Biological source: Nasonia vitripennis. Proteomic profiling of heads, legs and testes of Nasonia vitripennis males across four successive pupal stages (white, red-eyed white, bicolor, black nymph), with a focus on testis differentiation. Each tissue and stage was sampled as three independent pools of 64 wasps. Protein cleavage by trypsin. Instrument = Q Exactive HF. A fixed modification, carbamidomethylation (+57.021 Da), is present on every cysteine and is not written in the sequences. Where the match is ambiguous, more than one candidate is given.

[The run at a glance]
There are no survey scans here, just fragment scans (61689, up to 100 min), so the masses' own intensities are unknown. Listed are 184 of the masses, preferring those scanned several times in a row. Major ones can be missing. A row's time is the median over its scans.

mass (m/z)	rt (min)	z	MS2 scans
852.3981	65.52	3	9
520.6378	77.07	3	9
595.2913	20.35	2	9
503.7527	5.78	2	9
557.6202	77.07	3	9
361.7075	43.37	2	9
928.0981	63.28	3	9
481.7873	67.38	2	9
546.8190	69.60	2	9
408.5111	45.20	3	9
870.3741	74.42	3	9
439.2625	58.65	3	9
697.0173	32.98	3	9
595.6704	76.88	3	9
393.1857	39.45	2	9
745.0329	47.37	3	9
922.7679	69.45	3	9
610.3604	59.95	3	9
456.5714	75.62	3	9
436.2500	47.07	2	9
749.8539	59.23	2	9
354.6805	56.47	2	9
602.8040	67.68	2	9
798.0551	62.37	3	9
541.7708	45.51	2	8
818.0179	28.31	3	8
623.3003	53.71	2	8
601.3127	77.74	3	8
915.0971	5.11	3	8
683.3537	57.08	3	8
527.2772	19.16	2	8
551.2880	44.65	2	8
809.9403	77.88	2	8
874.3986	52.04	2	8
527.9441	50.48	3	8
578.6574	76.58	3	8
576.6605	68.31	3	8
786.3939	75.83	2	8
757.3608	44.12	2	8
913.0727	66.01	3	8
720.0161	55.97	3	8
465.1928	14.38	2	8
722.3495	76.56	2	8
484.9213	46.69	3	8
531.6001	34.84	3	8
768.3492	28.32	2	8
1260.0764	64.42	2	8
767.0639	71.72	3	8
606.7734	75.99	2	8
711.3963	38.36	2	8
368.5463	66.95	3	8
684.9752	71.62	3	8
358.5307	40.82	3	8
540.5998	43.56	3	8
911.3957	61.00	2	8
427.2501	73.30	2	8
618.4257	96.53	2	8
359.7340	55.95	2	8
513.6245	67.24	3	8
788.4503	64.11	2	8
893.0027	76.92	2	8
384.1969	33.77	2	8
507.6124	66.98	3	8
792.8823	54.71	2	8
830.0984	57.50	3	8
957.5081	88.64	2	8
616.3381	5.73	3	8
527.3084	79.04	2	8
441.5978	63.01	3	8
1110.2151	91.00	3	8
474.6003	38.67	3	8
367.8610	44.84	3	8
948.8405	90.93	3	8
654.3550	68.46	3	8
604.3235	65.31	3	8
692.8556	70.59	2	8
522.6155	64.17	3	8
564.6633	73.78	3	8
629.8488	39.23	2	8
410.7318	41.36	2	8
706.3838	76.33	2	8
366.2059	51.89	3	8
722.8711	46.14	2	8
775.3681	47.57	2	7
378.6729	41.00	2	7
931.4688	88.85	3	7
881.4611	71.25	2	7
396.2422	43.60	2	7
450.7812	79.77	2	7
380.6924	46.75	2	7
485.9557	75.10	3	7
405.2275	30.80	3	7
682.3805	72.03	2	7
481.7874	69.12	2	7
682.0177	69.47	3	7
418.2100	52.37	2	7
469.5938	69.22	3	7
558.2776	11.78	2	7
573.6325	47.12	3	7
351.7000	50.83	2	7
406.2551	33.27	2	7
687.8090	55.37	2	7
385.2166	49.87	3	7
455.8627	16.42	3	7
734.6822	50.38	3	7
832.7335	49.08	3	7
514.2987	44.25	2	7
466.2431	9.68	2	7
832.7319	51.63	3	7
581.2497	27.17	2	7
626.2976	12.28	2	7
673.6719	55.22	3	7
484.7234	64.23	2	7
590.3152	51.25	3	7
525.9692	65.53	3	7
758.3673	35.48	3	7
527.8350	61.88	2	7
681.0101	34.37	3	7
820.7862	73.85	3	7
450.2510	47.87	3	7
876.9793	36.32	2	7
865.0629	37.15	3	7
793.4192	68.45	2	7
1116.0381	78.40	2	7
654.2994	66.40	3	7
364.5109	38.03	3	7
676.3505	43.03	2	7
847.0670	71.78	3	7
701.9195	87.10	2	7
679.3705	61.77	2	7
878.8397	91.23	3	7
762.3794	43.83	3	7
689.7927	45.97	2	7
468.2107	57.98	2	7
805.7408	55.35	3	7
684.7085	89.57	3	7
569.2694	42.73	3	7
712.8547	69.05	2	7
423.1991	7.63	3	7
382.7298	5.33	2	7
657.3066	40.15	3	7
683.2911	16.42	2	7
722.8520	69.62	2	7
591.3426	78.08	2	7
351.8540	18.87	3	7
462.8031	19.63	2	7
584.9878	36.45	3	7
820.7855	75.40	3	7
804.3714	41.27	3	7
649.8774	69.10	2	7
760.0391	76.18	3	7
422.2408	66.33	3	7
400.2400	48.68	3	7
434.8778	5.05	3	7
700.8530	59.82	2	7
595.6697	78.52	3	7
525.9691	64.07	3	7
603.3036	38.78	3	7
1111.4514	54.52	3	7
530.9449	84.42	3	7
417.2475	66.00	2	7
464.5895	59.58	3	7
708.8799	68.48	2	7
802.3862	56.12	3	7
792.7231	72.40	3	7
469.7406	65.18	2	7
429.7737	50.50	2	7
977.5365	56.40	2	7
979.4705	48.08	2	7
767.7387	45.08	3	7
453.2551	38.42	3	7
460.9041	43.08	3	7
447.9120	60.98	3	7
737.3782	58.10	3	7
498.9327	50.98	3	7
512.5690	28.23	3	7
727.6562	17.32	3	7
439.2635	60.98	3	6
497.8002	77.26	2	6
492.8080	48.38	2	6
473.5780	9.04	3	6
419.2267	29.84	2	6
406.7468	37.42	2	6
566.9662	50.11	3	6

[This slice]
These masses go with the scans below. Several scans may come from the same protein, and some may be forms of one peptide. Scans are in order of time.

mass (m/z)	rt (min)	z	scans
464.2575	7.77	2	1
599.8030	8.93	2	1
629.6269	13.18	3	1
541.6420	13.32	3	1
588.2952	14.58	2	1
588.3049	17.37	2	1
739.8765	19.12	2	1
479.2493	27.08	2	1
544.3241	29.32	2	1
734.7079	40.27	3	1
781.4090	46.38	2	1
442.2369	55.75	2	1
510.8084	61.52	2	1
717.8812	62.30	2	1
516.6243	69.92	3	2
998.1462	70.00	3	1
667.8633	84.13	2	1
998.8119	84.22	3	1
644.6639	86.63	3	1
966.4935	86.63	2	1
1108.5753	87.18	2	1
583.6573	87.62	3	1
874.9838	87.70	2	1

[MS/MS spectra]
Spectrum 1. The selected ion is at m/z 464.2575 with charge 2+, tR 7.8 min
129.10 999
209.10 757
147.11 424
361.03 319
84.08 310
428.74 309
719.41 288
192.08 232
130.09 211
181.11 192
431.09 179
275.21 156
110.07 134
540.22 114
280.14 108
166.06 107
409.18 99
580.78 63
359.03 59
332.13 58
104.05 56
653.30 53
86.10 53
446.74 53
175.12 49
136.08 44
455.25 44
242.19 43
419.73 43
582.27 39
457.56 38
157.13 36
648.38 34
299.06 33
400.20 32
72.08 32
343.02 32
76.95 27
Best match: AHAEMLKK
Confidence in the match: 99%
From: Sorting nexin (100119290, A0A7M7H7L1)
Ion assignments: {"147.11": "y1 +K", "275.21": "y2 +K", "648.38": "y5 +EML", "719.41": "y6 +A", "428.74": "y7++ +H", "209.10": "b2 +AH", "280.14": "b3 +A", "409.18": "b4 +E", "540.22": "b5 +M", "653.30": "b6 +L", "129.10": "y1-H2O", "130.09": "y1-NH3", "419.73": "y7-H2O++", "181.11": "a2", "455.25": "prec-H2O++", "242.19": "internal-LK", "332.13": "internal-AEM", "84.08": "K-NH3 immonium", "86.10": "L/I immonium", "104.05": "M immonium", "110.07": "H immonium"}

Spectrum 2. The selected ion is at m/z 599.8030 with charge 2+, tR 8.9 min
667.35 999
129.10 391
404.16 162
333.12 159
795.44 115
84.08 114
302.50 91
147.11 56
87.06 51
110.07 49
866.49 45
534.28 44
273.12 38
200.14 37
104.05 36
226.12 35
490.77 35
Best match: MSNAKPSPNPR
Confidence in the match: 99%
From: Signal recognition particle subunit SRP72 (A0A7M7G6T7)
Ion assignments: {"667.35": "y6", "795.44": "y7 +K", "866.49": "y8 +A", "490.77": "y9++ +N", "534.28": "y10++ +S", "333.12": "b3 +MSN", "404.16": "b4 +A", "200.14": "internal-AK", "273.12": "internal-SNA", "84.08": "K-NH3 immonium", "87.06": "N immonium", "104.05": "M immonium"}

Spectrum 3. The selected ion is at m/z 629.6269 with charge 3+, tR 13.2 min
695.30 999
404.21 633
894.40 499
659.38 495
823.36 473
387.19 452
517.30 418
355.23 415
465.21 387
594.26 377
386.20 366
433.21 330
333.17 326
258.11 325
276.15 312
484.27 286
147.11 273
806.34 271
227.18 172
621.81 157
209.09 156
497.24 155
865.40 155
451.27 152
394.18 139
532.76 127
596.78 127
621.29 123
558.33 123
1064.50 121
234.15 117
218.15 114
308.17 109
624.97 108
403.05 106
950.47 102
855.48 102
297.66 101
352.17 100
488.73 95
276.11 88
Best match: NKDVHAAEQAQTEACSK
Confidence in the match: 99%
From: Sorting nexin (100119290, A0A7M7H7L1)
Ion assignments: {"147.11": "y1 +K", "234.15": "y2 +S", "394.18": "y3 +C", "465.21": "y4 +A", "594.26": "y5 +E", "695.30": "y6 +T", "823.36": "y7 +Q", "894.40": "y8 +A", "297.66": "b5++", "333.17": "b6++ +A", "865.40": "b8 +AE", "433.21": "b8++", "497.24": "b9++ +Q", "1064.50": "b10 +A", "532.76": "b10++", "596.78": "b11++ +Q", "806.34": "y7-NH3", "488.73": "b9-NH3++", "258.11": "internal-EQ", "308.17": "internal-VHA"}

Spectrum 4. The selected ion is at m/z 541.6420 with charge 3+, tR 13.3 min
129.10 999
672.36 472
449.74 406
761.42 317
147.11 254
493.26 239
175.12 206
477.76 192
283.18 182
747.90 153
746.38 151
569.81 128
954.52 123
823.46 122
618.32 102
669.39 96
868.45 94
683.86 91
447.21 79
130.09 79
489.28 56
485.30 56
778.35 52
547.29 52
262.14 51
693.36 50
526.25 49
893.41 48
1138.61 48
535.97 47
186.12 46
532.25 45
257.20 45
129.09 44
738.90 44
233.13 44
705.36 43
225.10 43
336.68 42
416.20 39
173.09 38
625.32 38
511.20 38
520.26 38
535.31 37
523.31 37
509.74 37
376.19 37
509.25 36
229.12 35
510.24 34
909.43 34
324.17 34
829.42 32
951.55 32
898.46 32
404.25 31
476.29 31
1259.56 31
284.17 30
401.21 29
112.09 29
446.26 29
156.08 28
Best match: KKVEPSPGKPEALDK
Confidence in the match: 99%
From: Signal recognition particle subunit SRP72 (A0A7M7G6T7)
Ion assignments: {"147.11": "y1 +K", "262.14": "y2 +D", "446.26": "y4 +AL", "672.36": "y6 +PE", "336.68": "y6++", "954.52": "y9 +PGK", "477.76": "y9++", "1138.61": "y11 +PS", "569.81": "y11++", "683.86": "y13++ +VE", "747.90": "y14++ +K", "257.20": "b2 +KK", "129.10": "b2++", "485.30": "b4 +VE", "669.39": "b6 +PS", "823.46": "b8 +PG", "951.55": "b9 +K", "476.29": "b9++", "738.90": "b14++", "130.09": "y1-NH3", "625.32": "y12-H2O++", "283.18": "b5-NH3++", "535.97": "prec-NH3+++", "186.12": "internal-GK", "229.12": "internal-VE", "526.25": "internal-PEALD"}
Looks chimeric with: STM(ox)QELNSR [z=2] - y1 175.12, y3 376.19, y4 489.28, y5 618.32, y6 746.38, y7 893.41

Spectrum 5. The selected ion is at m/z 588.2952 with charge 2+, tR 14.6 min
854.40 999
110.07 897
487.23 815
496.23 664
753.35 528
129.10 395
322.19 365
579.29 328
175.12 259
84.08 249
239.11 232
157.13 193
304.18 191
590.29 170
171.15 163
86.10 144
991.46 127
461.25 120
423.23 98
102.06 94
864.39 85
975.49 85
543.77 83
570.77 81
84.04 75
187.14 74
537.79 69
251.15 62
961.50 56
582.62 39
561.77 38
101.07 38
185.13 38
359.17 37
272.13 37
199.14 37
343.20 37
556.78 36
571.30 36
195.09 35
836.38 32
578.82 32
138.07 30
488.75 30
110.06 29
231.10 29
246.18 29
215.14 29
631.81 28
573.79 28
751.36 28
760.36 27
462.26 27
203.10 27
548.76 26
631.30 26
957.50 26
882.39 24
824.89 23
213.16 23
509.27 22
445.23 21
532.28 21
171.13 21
Best match: ALHTYETANR
Confidence in the match: 99%
From: Sorting nexin (100119290, A0A7M7H7L1)
Ion assignments: {"175.12": "y1 +R", "461.25": "y4 +TAN", "590.29": "y5 +E", "753.35": "y6 +Y", "854.40": "y7 +T", "991.46": "y8 +H", "496.23": "y8++", "185.13": "b2 +AL", "322.19": "b3 +H", "423.23": "b4 +T", "272.13": "y2-NH3", "836.38": "y7-H2O", "487.23": "y8-H2O++", "543.77": "y9-H2O++", "304.18": "b3-H2O", "157.13": "a2", "579.29": "prec-H2O++", "203.10": "internal-ET-CO", "231.10": "internal-ET", "239.11": "internal-HT", "251.15": "internal-LH", "84.04": "E-H2O immonium", "86.10": "L/I immonium", "102.06": "E immonium", "110.07": "H immonium"}

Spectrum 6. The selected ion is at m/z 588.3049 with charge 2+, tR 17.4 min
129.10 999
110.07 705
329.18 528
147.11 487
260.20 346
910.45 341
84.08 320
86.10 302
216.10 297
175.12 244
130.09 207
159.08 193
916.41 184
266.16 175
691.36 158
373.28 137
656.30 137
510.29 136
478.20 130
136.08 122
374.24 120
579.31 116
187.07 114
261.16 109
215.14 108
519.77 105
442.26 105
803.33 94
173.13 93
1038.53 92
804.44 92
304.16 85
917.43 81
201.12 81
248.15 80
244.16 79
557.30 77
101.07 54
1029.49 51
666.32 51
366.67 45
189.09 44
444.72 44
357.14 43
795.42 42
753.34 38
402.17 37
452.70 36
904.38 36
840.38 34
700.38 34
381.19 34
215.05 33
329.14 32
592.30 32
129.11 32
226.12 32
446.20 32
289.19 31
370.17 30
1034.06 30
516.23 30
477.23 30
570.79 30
Best match: HKDVADSYIK
Confidence in the match: 99%
From: Sorting nexin (100119290, A0A7M7H7L1)
Ion assignments: {"147.11": "y1 +K", "260.20": "y2 +I", "510.29": "y4 +SY", "795.42": "y7 +VAD", "910.45": "y8 +D", "1038.53": "y9 +K", "519.77": "y9++", "266.16": "b2 +HK", "381.19": "b3 +D", "666.32": "b6 +VAD", "753.34": "b7 +S", "916.41": "b8 +Y", "1029.49": "b9 +I", "129.10": "y1-H2O", "130.09": "y1-NH3", "304.16": "y5-H2O++", "248.15": "b2-H2O", "159.08": "internal-AD-CO", "187.07": "internal-AD", "84.08": "K-NH3 immonium", "86.10": "L/I immonium", "110.07": "H immonium", "136.08": "Y immonium"}

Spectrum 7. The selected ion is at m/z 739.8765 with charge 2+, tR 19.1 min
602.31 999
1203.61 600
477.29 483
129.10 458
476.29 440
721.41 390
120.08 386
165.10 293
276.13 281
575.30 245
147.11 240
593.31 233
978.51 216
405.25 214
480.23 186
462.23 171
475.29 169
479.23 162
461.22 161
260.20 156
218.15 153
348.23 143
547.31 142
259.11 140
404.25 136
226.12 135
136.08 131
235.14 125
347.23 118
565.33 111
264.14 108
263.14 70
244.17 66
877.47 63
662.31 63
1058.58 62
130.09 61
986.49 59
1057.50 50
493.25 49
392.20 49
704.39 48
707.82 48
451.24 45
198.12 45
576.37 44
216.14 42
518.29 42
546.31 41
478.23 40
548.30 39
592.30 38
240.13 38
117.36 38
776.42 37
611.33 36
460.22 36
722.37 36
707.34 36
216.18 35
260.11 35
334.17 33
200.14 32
Best match: FQPQTTSDKVEAK
Confidence in the match: 98%
From: RNA polymerase II-associated factor 1 homolog (A0A7M7T7I8)
Ion assignments: {"147.11": "y1 +K", "218.15": "y2 +A", "776.42": "y7", "877.47": "y8 +T", "978.51": "y9 +T", "1203.61": "y11 +PQ", "602.31": "y11++", "276.13": "b2 +FQ", "129.10": "y1-H2O", "130.09": "y1-NH3", "200.14": "y2-H2O", "593.31": "y11-H2O++", "259.11": "b2-NH3", "120.08": "F immonium"}

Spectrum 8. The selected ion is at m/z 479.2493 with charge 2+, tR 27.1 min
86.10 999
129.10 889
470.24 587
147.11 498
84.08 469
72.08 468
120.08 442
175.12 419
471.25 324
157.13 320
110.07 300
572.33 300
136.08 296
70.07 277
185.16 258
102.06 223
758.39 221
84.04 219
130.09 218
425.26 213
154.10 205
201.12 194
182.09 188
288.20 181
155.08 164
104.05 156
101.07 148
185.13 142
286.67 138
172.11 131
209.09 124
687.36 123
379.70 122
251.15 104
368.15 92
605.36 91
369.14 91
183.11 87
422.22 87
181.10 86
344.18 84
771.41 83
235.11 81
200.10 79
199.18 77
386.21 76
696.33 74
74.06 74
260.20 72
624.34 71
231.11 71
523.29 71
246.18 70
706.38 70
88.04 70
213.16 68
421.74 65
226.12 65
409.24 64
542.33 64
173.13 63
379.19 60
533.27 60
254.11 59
Best match: QAADFHLR
Confidence in the match: 99%
From: Signal recognition particle subunit SRP72 (A0A7M7G6T7)
Ion assignments: {"175.12": "y1 +R", "288.20": "y2 +L", "425.26": "y3 +H", "572.33": "y4 +F", "286.67": "y4++", "687.36": "y5 +D", "344.18": "y5++", "758.39": "y6 +A", "379.70": "y6++", "200.10": "b2 +QA", "182.09": "b2-H2O", "254.11": "b3-NH3", "368.15": "b4-H2O", "369.14": "b4-NH3", "101.07": "a1", "172.11": "a2", "470.24": "prec-H2O++", "251.15": "internal-HL", "84.04": "Q-NH3 immonium", "86.10": "L/I immonium", "88.04": "D immonium", "110.07": "H immonium", "120.08": "F immonium"}

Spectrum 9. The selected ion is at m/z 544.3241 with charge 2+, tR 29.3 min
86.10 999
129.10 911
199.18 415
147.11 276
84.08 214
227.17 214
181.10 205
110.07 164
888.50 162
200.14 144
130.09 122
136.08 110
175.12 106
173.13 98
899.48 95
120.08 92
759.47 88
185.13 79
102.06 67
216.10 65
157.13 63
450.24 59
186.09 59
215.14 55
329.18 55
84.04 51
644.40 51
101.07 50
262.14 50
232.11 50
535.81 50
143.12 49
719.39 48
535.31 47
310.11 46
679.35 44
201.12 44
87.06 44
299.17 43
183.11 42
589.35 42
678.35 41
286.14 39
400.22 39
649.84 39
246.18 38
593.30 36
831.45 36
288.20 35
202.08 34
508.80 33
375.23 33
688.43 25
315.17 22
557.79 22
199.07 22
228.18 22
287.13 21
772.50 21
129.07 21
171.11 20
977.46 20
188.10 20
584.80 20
Best match: AKEAVTLLDK
Confidence in the match: 99%
From: Signal recognition particle subunit SRP72 (A0A7M7G6T7)
Ion assignments: {"147.11": "y1 +K", "262.14": "y2 +D", "375.23": "y3 +L", "589.35": "y5 +TL", "888.50": "y8 +EAV", "508.80": "y9++ +K", "200.14": "b2 +AK", "329.18": "b3 +E", "400.22": "b4 +A", "129.10": "y1-H2O", "130.09": "y1-NH3", "183.11": "b2-NH3", "535.31": "prec-H2O++", "535.81": "prec-NH3++", "84.04": "E-H2O immonium", "84.08": "K-NH3 immonium", "86.10": "L/I immonium", "102.06": "E immonium"}

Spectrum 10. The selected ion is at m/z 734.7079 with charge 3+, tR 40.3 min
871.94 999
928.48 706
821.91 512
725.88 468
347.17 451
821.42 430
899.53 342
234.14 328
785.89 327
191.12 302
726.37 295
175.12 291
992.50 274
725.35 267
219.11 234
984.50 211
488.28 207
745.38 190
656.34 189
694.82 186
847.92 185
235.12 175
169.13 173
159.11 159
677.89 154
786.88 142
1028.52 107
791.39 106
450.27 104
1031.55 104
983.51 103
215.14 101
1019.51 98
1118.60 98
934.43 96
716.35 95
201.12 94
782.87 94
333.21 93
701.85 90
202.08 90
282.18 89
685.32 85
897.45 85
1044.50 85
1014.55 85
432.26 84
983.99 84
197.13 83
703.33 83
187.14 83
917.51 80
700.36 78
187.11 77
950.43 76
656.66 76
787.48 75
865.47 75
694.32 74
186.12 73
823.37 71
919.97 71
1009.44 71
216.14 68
Best match: FAQLTAGNTRPDGKPCPPFK
Confidence in the match: 90%
From: Replication factor C subunit 2 (100121466, A0A7M7IM22)
Ion assignments: {"488.28": "y4", "745.38": "y6 +PC", "700.36": "y12++", "785.89": "y14++ +GN", "821.42": "y15++ +A", "871.94": "y16++ +T", "928.48": "y17++ +L", "992.50": "y18++ +Q", "219.11": "b2 +FA", "347.17": "b3 +Q", "1028.52": "b19++", "919.97": "y17-NH3++", "983.51": "y18-H2O++", "983.99": "y18-NH3++", "656.34": "b13-H2O++", "897.45": "b17-H2O++", "1019.51": "b19-H2O++", "191.12": "a2", "186.12": "internal-GK", "187.14": "internal-LT-CO", "197.13": "internal-LT-H2O", "215.14": "internal-LT", "821.91": "y15++ isotope"}

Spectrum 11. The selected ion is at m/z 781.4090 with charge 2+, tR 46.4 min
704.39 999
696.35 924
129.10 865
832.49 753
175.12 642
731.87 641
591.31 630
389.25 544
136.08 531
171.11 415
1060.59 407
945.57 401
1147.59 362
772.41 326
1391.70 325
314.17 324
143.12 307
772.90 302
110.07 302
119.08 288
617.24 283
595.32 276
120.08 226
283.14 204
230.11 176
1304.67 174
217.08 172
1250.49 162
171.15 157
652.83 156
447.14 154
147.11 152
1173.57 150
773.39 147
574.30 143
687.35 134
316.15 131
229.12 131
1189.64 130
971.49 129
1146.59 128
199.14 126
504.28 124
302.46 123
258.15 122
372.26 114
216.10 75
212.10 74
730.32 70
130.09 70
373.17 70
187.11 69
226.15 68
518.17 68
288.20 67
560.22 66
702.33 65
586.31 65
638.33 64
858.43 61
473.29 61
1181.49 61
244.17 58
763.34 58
Best match: VASDEDLKLSDTLR
Confidence in the match: 99%
From: Sorting nexin (100119290, A0A7M7H7L1)
Ion assignments: {"175.12": "y1 +R", "288.20": "y2 +L", "389.25": "y3 +T", "504.28": "y4 +D", "591.31": "y5 +S", "704.39": "y6 +L", "832.49": "y7 +K", "945.57": "y8 +L", "473.29": "y8++", "1060.59": "y9 +D", "1189.64": "y10 +E", "595.32": "y10++", "1304.67": "y11 +D", "652.83": "y11++", "1391.70": "y12 +S", "696.35": "y12++", "731.87": "y13++ +A", "171.11": "b2 +VA", "258.15": "b3 +S", "373.17": "b4 +D", "617.24": "b6 +ED", "730.32": "b7 +L", "971.49": "b9 +KL", "1173.57": "b11 +SD", "586.31": "y10-H2O++", "687.35": "y12-H2O++", "143.12": "a2", "702.33": "a7", "772.41": "prec-H2O++", "772.90": "prec-NH3++", "217.08": "internal-DT", "229.12": "internal-DL", "316.15": "internal-LSD", "447.14": "internal-SDED"}

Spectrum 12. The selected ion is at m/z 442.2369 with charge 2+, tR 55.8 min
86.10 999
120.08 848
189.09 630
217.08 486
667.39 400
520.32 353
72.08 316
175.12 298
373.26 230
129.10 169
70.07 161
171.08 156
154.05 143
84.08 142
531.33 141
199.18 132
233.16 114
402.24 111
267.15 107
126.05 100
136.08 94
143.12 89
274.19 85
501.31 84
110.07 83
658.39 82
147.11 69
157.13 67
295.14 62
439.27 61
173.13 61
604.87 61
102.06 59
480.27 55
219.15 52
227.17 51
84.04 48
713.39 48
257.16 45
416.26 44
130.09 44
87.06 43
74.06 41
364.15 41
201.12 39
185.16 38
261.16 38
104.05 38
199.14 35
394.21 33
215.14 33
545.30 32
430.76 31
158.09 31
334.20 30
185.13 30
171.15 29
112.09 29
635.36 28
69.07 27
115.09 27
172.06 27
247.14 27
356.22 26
Best match: SEFFVVR
Confidence in the match: 99%
From: Sorting nexin (100119290, A0A7M7H7L1)
Ion assignments: {"175.12": "y1 +R", "274.19": "y2 +V", "373.26": "y3 +V", "520.32": "y4 +F", "667.39": "y5 +F", "334.20": "y5++", "217.08": "b2 +SE", "364.15": "b3 +F", "158.09": "y1-NH3", "257.16": "y2-NH3", "189.09": "a2", "171.15": "internal-VV-CO", "199.14": "internal-VV", "219.15": "internal-FV-CO", "247.14": "internal-FV", "267.15": "internal-FF-CO", "295.14": "internal-FF", "394.21": "internal-FFV", "72.08": "V immonium", "84.04": "E-H2O immonium", "102.06": "E immonium", "112.09": "R-NH3 immonium", "120.08": "F immonium"}

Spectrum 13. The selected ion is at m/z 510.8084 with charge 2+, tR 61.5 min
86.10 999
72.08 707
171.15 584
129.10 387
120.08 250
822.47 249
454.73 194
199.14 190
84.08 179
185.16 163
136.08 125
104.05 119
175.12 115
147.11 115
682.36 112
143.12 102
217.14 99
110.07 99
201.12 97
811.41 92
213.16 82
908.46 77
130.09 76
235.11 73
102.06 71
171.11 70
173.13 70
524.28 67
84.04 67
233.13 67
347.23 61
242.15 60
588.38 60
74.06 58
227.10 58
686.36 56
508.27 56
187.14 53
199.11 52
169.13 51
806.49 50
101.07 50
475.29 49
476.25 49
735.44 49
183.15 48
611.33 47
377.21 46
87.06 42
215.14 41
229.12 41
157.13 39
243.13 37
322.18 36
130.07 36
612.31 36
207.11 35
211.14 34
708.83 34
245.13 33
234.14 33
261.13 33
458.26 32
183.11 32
Best match: VVSFIQLSK
Confidence in the match: 99%
From: Signal recognition particle subunit SRP72 (A0A7M7G6T7)
Ion assignments: {"147.11": "y1 +K", "234.14": "y2 +S", "347.23": "y3 +L", "475.29": "y4 +Q", "588.38": "y5 +I", "735.44": "y6 +F", "822.47": "y7 +S", "199.14": "b2 +VV", "129.10": "y1-H2O", "130.09": "y1-NH3", "458.26": "y4-NH3", "171.15": "a2", "173.13": "internal-LS-CO", "183.11": "internal-LS-H2O", "201.12": "internal-LS", "207.11": "internal-SF-CO", "235.11": "internal-SF", "242.15": "internal-IQ", "476.25": "internal-SFIQ", "72.08": "V immonium", "84.04": "Q-NH3 immonium", "84.08": "K-NH3 immonium", "86.10": "L/I immonium", "101.07": "Q immonium", "120.08": "F immonium"}

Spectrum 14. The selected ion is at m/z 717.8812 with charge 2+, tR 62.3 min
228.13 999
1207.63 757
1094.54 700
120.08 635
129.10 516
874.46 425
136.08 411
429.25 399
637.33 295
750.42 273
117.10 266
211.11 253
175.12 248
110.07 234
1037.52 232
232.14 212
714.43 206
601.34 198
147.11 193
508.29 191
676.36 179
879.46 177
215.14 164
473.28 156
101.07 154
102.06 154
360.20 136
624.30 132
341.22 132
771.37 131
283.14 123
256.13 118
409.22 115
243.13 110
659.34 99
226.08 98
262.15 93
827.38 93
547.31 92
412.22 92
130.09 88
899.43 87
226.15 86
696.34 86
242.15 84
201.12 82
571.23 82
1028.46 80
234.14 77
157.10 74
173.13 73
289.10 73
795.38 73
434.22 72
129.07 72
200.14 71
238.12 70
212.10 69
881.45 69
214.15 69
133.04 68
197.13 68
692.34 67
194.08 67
Best match: VQLGYCLQLQGR
Confidence in the match: 99%
From: Signal recognition particle subunit SRP72 (A0A7M7G6T7)
Ion assignments: {"175.12": "y1 +R", "232.14": "y2 +G", "360.20": "y3 +Q", "473.28": "y4 +L", "601.34": "y5 +Q", "714.43": "y6 +L", "874.46": "y7 +C", "1037.52": "y8 +Y", "1094.54": "y9 +G", "1207.63": "y10 +L", "228.13": "b2 +VQ", "341.22": "b3 +L", "211.11": "b2-NH3", "200.14": "a2", "214.15": "internal-QL-CO", "242.15": "internal-QL", "101.07": "Q immonium", "133.04": "C(cam) immonium", "136.08": "Y immonium"}
Looks chimeric with: DGPKPEFQENQEIEVFSR [z=3] - y2 262.15, y3 409.22, y4 508.29, b6 624.30, y5 637.33, y6 750.42, b7 771.37, y7 879.46, b8 899.43, b9 1028.46

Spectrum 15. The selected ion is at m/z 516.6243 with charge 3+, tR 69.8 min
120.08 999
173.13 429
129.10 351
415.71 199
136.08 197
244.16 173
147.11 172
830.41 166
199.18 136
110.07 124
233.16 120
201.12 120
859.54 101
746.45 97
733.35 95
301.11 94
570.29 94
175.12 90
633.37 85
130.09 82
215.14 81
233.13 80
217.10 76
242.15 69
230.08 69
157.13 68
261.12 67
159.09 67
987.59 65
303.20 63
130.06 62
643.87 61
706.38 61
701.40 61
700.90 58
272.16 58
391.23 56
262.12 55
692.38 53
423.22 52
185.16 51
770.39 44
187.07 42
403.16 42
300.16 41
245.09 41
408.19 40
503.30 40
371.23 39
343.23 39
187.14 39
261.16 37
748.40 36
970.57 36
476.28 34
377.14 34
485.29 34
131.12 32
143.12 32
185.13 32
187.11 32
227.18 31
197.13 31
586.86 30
Best match: FNDALQIINKFPK
Confidence in the match: 99%
From: Signal recognition particle subunit SRP72 (A0A7M7G6T7)
Ion assignments: {"147.11": "y1 +K", "244.16": "y2 +P", "391.23": "y3 +F", "633.37": "y5 +NK", "746.45": "y6 +I", "859.54": "y7 +I", "987.59": "y8 +Q", "643.87": "y11++ +DAL", "700.90": "y12++ +N", "262.12": "b2 +FN", "377.14": "b3 +D", "129.10": "y1-H2O", "130.09": "y1-NH3", "970.57": "y8-NH3", "245.09": "b2-NH3", "692.38": "b12-H2O++", "300.16": "internal-DAL", "301.11": "internal-NDA", "503.30": "internal-INKF", "120.08": "F immonium", "701.40": "y12++ isotope"}
Looks chimeric with: SIPYFFEK [z=2] - b2 201.12, y3 423.22, y4 570.29, y5 733.35, y6 830.41

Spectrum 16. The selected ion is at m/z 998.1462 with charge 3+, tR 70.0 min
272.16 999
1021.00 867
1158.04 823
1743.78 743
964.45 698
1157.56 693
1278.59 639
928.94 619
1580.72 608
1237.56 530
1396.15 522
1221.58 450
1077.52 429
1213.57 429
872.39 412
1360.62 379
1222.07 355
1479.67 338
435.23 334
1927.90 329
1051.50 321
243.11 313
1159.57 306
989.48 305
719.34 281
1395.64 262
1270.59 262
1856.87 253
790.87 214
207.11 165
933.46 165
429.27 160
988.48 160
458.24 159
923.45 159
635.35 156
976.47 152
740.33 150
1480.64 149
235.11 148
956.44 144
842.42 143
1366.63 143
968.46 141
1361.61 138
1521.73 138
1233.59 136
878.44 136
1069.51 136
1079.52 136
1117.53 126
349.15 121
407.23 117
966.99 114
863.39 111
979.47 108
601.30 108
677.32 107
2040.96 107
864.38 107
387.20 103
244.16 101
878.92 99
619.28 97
Best match: SIAYNQCLLALYTNQGEQCQSLCKK at M+2
Confidence in the match: 95%
From: Signal recognition particle subunit SRP72 (A0A7M7G6T7)
Ion assignments: {"435.23": "y3 +CKK", "635.35": "y5 +SL", "923.45": "y7 +CQ", "1051.50": "y8 +Q", "1237.56": "y10 +GE", "619.28": "y10++", "1479.67": "y12 +NQ", "740.33": "y12++", "1580.72": "y13 +T", "790.87": "y13++", "1743.78": "y14 +Y", "872.39": "y14++", "1856.87": "y15 +L", "928.94": "y15++", "1927.90": "y16 +A", "964.45": "y16++", "2040.96": "y17 +L", "1021.00": "y17++", "1077.52": "y18++ +L", "1157.56": "y19++ +C", "1221.58": "y20++ +Q", "1278.59": "y21++ +N", "1395.64": "y23++ +AY", "968.46": "y24+++ +I", "272.16": "b3 +SIA", "677.32": "b6 +YNQ", "863.39": "y14-H2O++", "1117.53": "b10-NH3", "244.16": "a3", "207.11": "internal-AY-CO", "235.11": "internal-AY", "243.11": "internal-NQ", "349.15": "internal-AYN", "387.20": "internal-CLL", "1396.15": "y23++ isotope"}

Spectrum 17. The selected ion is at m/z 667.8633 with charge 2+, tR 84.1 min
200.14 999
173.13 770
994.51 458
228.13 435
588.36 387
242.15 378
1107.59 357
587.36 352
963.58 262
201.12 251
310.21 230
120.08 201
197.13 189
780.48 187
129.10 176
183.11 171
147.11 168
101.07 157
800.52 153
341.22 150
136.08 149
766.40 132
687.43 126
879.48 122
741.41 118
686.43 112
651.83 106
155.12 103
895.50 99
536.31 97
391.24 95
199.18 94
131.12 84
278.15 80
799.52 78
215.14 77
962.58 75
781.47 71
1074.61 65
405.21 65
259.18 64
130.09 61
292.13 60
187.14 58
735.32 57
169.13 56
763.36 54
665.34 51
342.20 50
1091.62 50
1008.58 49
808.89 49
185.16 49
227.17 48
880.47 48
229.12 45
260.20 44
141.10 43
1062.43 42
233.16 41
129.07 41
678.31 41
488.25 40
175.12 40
Best match: NLIDLTEFEIK
Confidence in the match: 99%
From: Sorting nexin (100119290, A0A7M7H7L1)
Ion assignments: {"147.11": "y1 +K", "260.20": "y2 +I", "536.31": "y4 +FE", "665.34": "y5 +E", "766.40": "y6 +T", "879.48": "y7 +L", "994.51": "y8 +D", "1107.59": "y9 +I", "228.13": "b2 +NL", "341.22": "b3 +I", "129.10": "y1-H2O", "130.09": "y1-NH3", "200.14": "a2", "342.20": "internal-LID", "120.08": "F immonium"}
Looks chimeric with: GALQYLVPVLMK [z=2] - b2 129.07, b3 242.15, y2 278.15, y3 391.24, y5 587.36, y6 686.43

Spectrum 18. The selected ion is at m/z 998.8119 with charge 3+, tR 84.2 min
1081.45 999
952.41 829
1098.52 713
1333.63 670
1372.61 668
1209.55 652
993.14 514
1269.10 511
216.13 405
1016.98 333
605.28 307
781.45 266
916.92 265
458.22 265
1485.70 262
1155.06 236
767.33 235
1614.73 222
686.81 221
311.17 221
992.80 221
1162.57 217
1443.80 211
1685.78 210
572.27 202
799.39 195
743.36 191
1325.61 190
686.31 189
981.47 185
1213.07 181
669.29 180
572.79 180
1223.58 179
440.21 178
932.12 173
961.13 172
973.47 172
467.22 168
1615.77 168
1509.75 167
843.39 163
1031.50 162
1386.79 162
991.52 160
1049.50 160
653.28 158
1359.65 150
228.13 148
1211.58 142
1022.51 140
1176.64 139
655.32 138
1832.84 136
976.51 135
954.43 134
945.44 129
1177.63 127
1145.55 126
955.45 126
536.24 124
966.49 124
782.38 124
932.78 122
Best match: (ac)-ASKENNLYSLFAELYKEGQNGEYER
Confidence in the match: 99%
From: Signal recognition particle subunit SRP72 (A0A7M7G6T7)
Ion assignments: {"467.22": "y3 +YER", "653.28": "y5 +GE", "767.33": "y6 +N", "952.41": "y8 +GQ", "1081.45": "y9 +E", "1209.55": "y10 +K", "605.28": "y10++", "1372.61": "y11 +Y", "686.81": "y11++", "1485.70": "y12 +L", "743.36": "y12++", "1614.73": "y13 +E", "1685.78": "y14 +A", "843.39": "y14++", "1832.84": "y15 +F", "916.92": "y15++", "973.47": "y16++ +L", "1016.98": "y17++ +S", "1098.52": "y18++ +Y", "1155.06": "y19++ +L", "1269.10": "y21++ +NN", "1333.63": "y22++ +E", "932.12": "y23+++ +K", "961.13": "y24+++ +S", "458.22": "b4", "572.27": "b5 +N", "686.31": "b6 +N", "799.39": "b7 +L", "1049.50": "b9 +YS", "1162.57": "b10 +L", "655.32": "b11++ +F", "311.17": "b3-H2O", "440.21": "b4-H2O", "669.29": "b6-NH3", "782.38": "b7-NH3", "945.44": "b8-NH3", "1145.55": "b10-NH3", "572.79": "b10-H2O++", "992.80": "prec-H2O+++", "993.14": "prec-NH3+++", "216.13": "internal-SK", "228.13": "internal-NL"}

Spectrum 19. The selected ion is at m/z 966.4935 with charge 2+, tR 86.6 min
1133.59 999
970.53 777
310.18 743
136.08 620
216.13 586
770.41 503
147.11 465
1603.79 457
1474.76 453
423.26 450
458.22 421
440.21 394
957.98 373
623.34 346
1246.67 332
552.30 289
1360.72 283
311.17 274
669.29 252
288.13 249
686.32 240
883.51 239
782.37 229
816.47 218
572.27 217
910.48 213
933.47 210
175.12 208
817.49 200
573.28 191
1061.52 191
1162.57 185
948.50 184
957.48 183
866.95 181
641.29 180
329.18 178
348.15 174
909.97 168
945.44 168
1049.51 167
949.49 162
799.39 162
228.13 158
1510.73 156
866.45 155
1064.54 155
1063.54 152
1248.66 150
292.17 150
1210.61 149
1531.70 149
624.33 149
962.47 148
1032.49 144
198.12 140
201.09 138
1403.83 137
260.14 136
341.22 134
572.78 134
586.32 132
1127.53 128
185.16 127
Against scan 18, this peptide measures about 1062.44 Da lighter. Recurring here: that scan's b4, b5, b6, b7 and b10. Shifted by that mass: that scan's y12 to 423.26 (y3 here), y13 to 552.30 (y4 here), y14 to 623.34 (y5 here), y15 to 770.41 (y6 here).
Best match: (ac)-ASKENNLYSLFAELYK
Confidence in the match: 99%
From: Signal recognition particle subunit SRP72 (A0A7M7G6T7)
Ion assignments: {"147.11": "y1 +K", "310.18": "y2 +Y", "423.26": "y3 +L", "552.30": "y4 +E", "623.34": "y5 +A", "770.41": "y6 +F", "883.51": "y7 +L", "970.53": "y8 +S", "1133.59": "y9 +Y", "1246.67": "y10 +L", "1360.72": "y11 +N", "1474.76": "y12 +N", "1603.79": "y13 +E", "866.45": "y14++ +K", "909.97": "y15++ +S", "201.09": "b2 +(ac)-AS", "329.18": "b3 +K", "458.22": "b4 +E", "572.27": "b5 +N", "686.32": "b6 +N", "799.39": "b7 +L", "962.47": "b8 +Y", "1162.57": "b10 +SL", "292.17": "y2-H2O", "311.17": "b3-H2O", "440.21": "b4-H2O", "669.29": "b6-NH3", "782.37": "b7-NH3", "945.44": "b8-NH3", "572.78": "b10-H2O++", "573.28": "b10-NH3++", "957.48": "prec-H2O++", "957.98": "prec-NH3++", "198.12": "internal-SK-H2O", "216.13": "internal-SK", "228.13": "internal-NL", "348.15": "internal-FAE", "136.08": "Y immonium", "866.95": "y14++ isotope"}

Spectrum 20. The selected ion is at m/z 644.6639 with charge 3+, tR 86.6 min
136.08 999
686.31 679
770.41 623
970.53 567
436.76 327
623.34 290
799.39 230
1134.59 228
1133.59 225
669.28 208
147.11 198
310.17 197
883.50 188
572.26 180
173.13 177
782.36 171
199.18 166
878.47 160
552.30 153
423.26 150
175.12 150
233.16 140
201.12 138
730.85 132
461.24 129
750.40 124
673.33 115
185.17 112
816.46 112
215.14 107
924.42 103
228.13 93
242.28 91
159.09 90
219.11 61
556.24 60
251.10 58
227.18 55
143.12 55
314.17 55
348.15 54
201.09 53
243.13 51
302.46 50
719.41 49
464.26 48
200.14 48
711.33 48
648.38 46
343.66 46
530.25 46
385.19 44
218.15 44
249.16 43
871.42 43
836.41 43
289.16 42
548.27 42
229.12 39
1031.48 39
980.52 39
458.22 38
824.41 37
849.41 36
Same neutral mass as scan 19, at another charge and at about the same time. The peaks in common include that scan's y2, y3, y4, y5, y6, y7, y8 and y9.
Best match: (ac)-ASKENNLYSLFAELYK
Confidence in the match: 99%
From: Signal recognition particle subunit SRP72 (A0A7M7G6T7)
Ion assignments: {"147.11": "y1 +K", "310.17": "y2 +Y", "423.26": "y3 +L", "552.30": "y4 +E", "623.34": "y5 +A", "770.41": "y6 +F", "883.50": "y7 +L", "970.53": "y8 +S", "1133.59": "y9 +Y", "201.09": "b2 +(ac)-AS", "458.22": "b4 +KE", "572.26": "b5 +N", "686.31": "b6 +N", "343.66": "b6++", "799.39": "b7 +L", "669.28": "b6-NH3", "782.36": "b7-NH3", "1031.48": "b9-H2O", "173.13": "internal-SL-CO", "200.14": "internal-NL-CO", "201.12": "internal-SL", "215.14": "internal-EL-CO", "219.11": "internal-FA", "228.13": "internal-NL", "243.13": "internal-EL", "251.10": "internal-YS", "314.17": "internal-AEL", "348.15": "internal-FAE", "461.24": "internal-LFAE", "136.08": "Y immonium", "1134.59": "y9 isotope"}

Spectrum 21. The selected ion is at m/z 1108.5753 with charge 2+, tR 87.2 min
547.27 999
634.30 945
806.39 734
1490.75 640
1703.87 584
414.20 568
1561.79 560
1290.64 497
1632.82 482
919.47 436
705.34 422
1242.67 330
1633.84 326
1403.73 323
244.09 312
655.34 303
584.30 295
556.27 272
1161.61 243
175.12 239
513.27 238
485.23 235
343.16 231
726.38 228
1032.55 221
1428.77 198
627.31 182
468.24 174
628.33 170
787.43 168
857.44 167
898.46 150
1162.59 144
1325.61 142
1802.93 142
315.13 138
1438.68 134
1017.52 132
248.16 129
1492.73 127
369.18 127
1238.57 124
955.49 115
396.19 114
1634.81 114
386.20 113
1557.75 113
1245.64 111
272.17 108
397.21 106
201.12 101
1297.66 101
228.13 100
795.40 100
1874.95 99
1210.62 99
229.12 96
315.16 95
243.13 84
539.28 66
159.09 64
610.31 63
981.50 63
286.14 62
Best match: GGEVAVAAASLEELLTASPSDTK
Confidence in the match: 90%
From: Signal recognition particle subunit SRP72 (A0A7M7G6T7)
Ion assignments: {"248.16": "y2 +TK", "547.27": "y5 +PSD", "634.30": "y6 +S", "705.34": "y7 +A", "806.39": "y8 +T", "919.47": "y9 +L", "1032.55": "y10 +L", "1161.61": "y11 +E", "1290.64": "y12 +E", "1403.73": "y13 +L", "1490.75": "y14 +S", "1561.79": "y15 +A", "1632.82": "y16 +A", "1703.87": "y17 +A", "1802.93": "y18 +V", "244.09": "b3 +GGE", "343.16": "b4 +V", "414.20": "b5 +A", "513.27": "b6 +V", "584.30": "b7 +A", "655.34": "b8 +A", "726.38": "b9 +A", "1297.66": "b14", "396.19": "b5-H2O", "795.40": "b10-H2O", "315.16": "a4", "386.20": "a5", "201.12": "internal-SL", "229.12": "internal-EV", "243.13": "internal-LE", "286.14": "internal-GEV"}

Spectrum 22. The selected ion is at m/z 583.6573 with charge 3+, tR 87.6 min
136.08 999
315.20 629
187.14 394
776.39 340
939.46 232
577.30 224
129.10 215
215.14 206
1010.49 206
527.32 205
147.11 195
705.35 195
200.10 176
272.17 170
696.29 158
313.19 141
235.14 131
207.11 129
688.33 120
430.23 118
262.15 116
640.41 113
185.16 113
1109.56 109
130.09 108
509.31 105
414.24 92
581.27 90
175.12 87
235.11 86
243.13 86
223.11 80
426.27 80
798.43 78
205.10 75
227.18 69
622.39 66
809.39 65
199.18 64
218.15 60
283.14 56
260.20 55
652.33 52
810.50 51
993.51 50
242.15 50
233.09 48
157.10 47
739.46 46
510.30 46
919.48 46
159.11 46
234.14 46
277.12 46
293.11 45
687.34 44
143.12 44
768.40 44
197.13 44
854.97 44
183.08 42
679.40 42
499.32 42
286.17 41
Best match: TLAQLIVAYAQFDPAK
Confidence in the match: 99%
From: Signal recognition particle subunit SRP72 (A0A7M7G6T7)
Ion assignments: {"147.11": "y1 +K", "218.15": "y2 +A", "315.20": "y3 +P", "430.23": "y4 +D", "577.30": "y5 +F", "705.35": "y6 +Q", "776.39": "y7 +A", "939.46": "y8 +Y", "1010.49": "y9 +A", "1109.56": "y10 +V", "215.14": "b2 +TL", "286.17": "b3 +A", "414.24": "b4 +Q", "527.32": "b5 +L", "640.41": "b6 +I", "739.46": "b7 +V", "810.50": "b8 +A", "129.10": "y1-H2O", "130.09": "y1-NH3", "687.34": "y6-H2O", "688.33": "y6-NH3", "197.13": "b2-H2O", "509.31": "b5-H2O", "622.39": "b6-H2O", "187.14": "a2", "499.32": "a5", "199.18": "internal-LI-CO", "200.10": "internal-AQ", "207.11": "internal-AY-CO", "227.18": "internal-LI", "235.11": "internal-AY", "242.15": "internal-QL", "313.19": "internal-LAQ", "426.27": "internal-LAQL", "136.08": "Y immonium"}

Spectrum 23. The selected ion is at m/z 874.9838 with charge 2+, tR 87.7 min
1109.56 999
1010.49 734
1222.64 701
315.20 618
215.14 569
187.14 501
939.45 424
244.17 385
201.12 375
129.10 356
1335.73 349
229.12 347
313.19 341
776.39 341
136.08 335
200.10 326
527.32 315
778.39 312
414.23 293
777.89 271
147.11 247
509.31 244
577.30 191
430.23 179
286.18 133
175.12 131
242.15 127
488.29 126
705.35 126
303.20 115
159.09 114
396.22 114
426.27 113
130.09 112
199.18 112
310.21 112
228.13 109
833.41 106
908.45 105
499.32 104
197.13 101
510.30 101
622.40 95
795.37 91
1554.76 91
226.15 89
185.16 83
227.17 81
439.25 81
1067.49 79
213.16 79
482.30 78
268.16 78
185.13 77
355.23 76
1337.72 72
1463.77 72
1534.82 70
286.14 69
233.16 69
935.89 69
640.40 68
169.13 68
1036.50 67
The same neutral mass as scan 22, at another charge and at about the same time. Recurring here: scan 22's y3, y4, y5, y6, y7, y8, y9 and y10.
Best match: TLAQLIVAYAQFDPAK
Confidence in the match: 95%
From: Signal recognition particle subunit SRP72 (A0A7M7G6T7)
Ion assignments: {"147.11": "y1 +K", "315.20": "y3 +PA", "430.23": "y4 +D", "577.30": "y5 +F", "705.35": "y6 +Q", "776.39": "y7 +A", "939.45": "y8 +Y", "1010.49": "y9 +A", "1109.56": "y10 +V", "1222.64": "y11 +I", "1335.73": "y12 +L", "1534.82": "y14 +AQ", "215.14": "b2 +TL", "286.18": "b3 +A", "414.23": "b4 +Q", "527.32": "b5 +L", "640.40": "b6 +I", "129.10": "y1-H2O", "130.09": "y1-NH3", "201.12": "y2-NH3", "197.13": "b2-H2O", "268.16": "b3-H2O", "396.22": "b4-H2O", "509.31": "b5-H2O", "622.40": "b6-H2O", "187.14": "a2", "499.32": "a5", "185.13": "internal-LA", "185.16": "internal-IV-CO", "199.18": "internal-LI-CO", "200.10": "internal-AQ", "213.16": "internal-IV", "227.17": "internal-LI", "242.15": "internal-QL", "313.19": "internal-LAQ", "355.23": "internal-QLI", "426.27": "internal-LAQL", "136.08": "Y immonium"}

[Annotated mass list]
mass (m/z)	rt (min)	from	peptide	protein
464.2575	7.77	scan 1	AHAEMLKK	Sorting nexin (A0A7M7H7L1)
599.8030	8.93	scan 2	MSNAKPSPNPR	Signal recognition particle subunit SRP72 (A0A7M7G6T7)
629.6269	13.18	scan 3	NKDVHAAEQAQTEACSK	Sorting nexin (A0A7M7H7L1)
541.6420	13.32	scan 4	KKVEPSPGKPEALDK	Signal recognition particle subunit SRP72 (A0A7M7G6T7)
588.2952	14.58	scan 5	ALHTYETANR	Sorting nexin (A0A7M7H7L1)
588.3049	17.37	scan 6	HKDVADSYIK	Sorting nexin (A0A7M7H7L1)
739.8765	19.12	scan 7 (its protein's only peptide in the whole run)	FQPQTTSDKVEAK	RNA polymerase II-associated factor 1 homolog (A0A7M7T7I8) (rests on one peptide)
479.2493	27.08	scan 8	QAADFHLR	Signal recognition particle subunit SRP72 (A0A7M7G6T7)
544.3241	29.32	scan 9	AKEAVTLLDK	Signal recognition particle subunit SRP72 (A0A7M7G6T7)
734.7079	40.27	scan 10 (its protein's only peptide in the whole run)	FAQLTAGNTRPDGKPCPPFK	Replication factor C subunit 2 (A0A7M7IM22) (rests on one peptide)
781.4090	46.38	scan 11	VASDEDLKLSDTLR	Sorting nexin (A0A7M7H7L1)
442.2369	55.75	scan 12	SEFFVVR	Sorting nexin (A0A7M7H7L1)
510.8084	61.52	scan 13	VVSFIQLSK	Signal recognition particle subunit SRP72 (A0A7M7G6T7)
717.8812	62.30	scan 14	VQLGYCLQLQGR	Signal recognition particle subunit SRP72 (A0A7M7G6T7)
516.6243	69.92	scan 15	FNDALQIINKFPK	Signal recognition particle subunit SRP72 (A0A7M7G6T7)
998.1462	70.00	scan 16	SIAYNQCLLALYTNQGEQCQSLCKK at M+2	Signal recognition particle subunit SRP72 (A0A7M7G6T7)
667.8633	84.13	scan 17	NLIDLTEFEIK	Sorting nexin (A0A7M7H7L1)
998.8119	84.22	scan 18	(ac)-ASKENNLYSLFAELYKEGQNGEYER	Signal recognition particle subunit SRP72 (A0A7M7G6T7)
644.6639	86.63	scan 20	(ac)-ASKENNLYSLFAELYK	Signal recognition particle subunit SRP72 (A0A7M7G6T7)
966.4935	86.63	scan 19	(ac)-ASKENNLYSLFAELYK	Signal recognition particle subunit SRP72 (A0A7M7G6T7)
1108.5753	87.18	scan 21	GGEVAVAAASLEELLTASPSDTK	Signal recognition particle subunit SRP72 (A0A7M7G6T7)
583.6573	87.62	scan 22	TLAQLIVAYAQFDPAK	Signal recognition particle subunit SRP72 (A0A7M7G6T7)
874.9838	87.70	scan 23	TLAQLIVAYAQFDPAK	Signal recognition particle subunit SRP72 (A0A7M7G6T7)

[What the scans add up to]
- Scans 1, 3, 5, 6, 11, 12 and 17: 7 peptides of Sorting nexin (100119290, A0A7M7H7L1). These scans cover residues 65-71, 242-251, 288-301, 320-329, 338-354, 380-390 and 394-401 of its 409 residues.
- Scans 2, 4, 8, 9, 13, 14, 15, 16, 18, 19, 20, 21, 22 and 23: 12 peptides of Signal recognition particle subunit SRP72 (A0A7M7G6T7). These scans cover residues 2-26, 49-70, 229-240, 304-328, 354-363, 451-497, 534-548 and 615-625 of its 653 residues.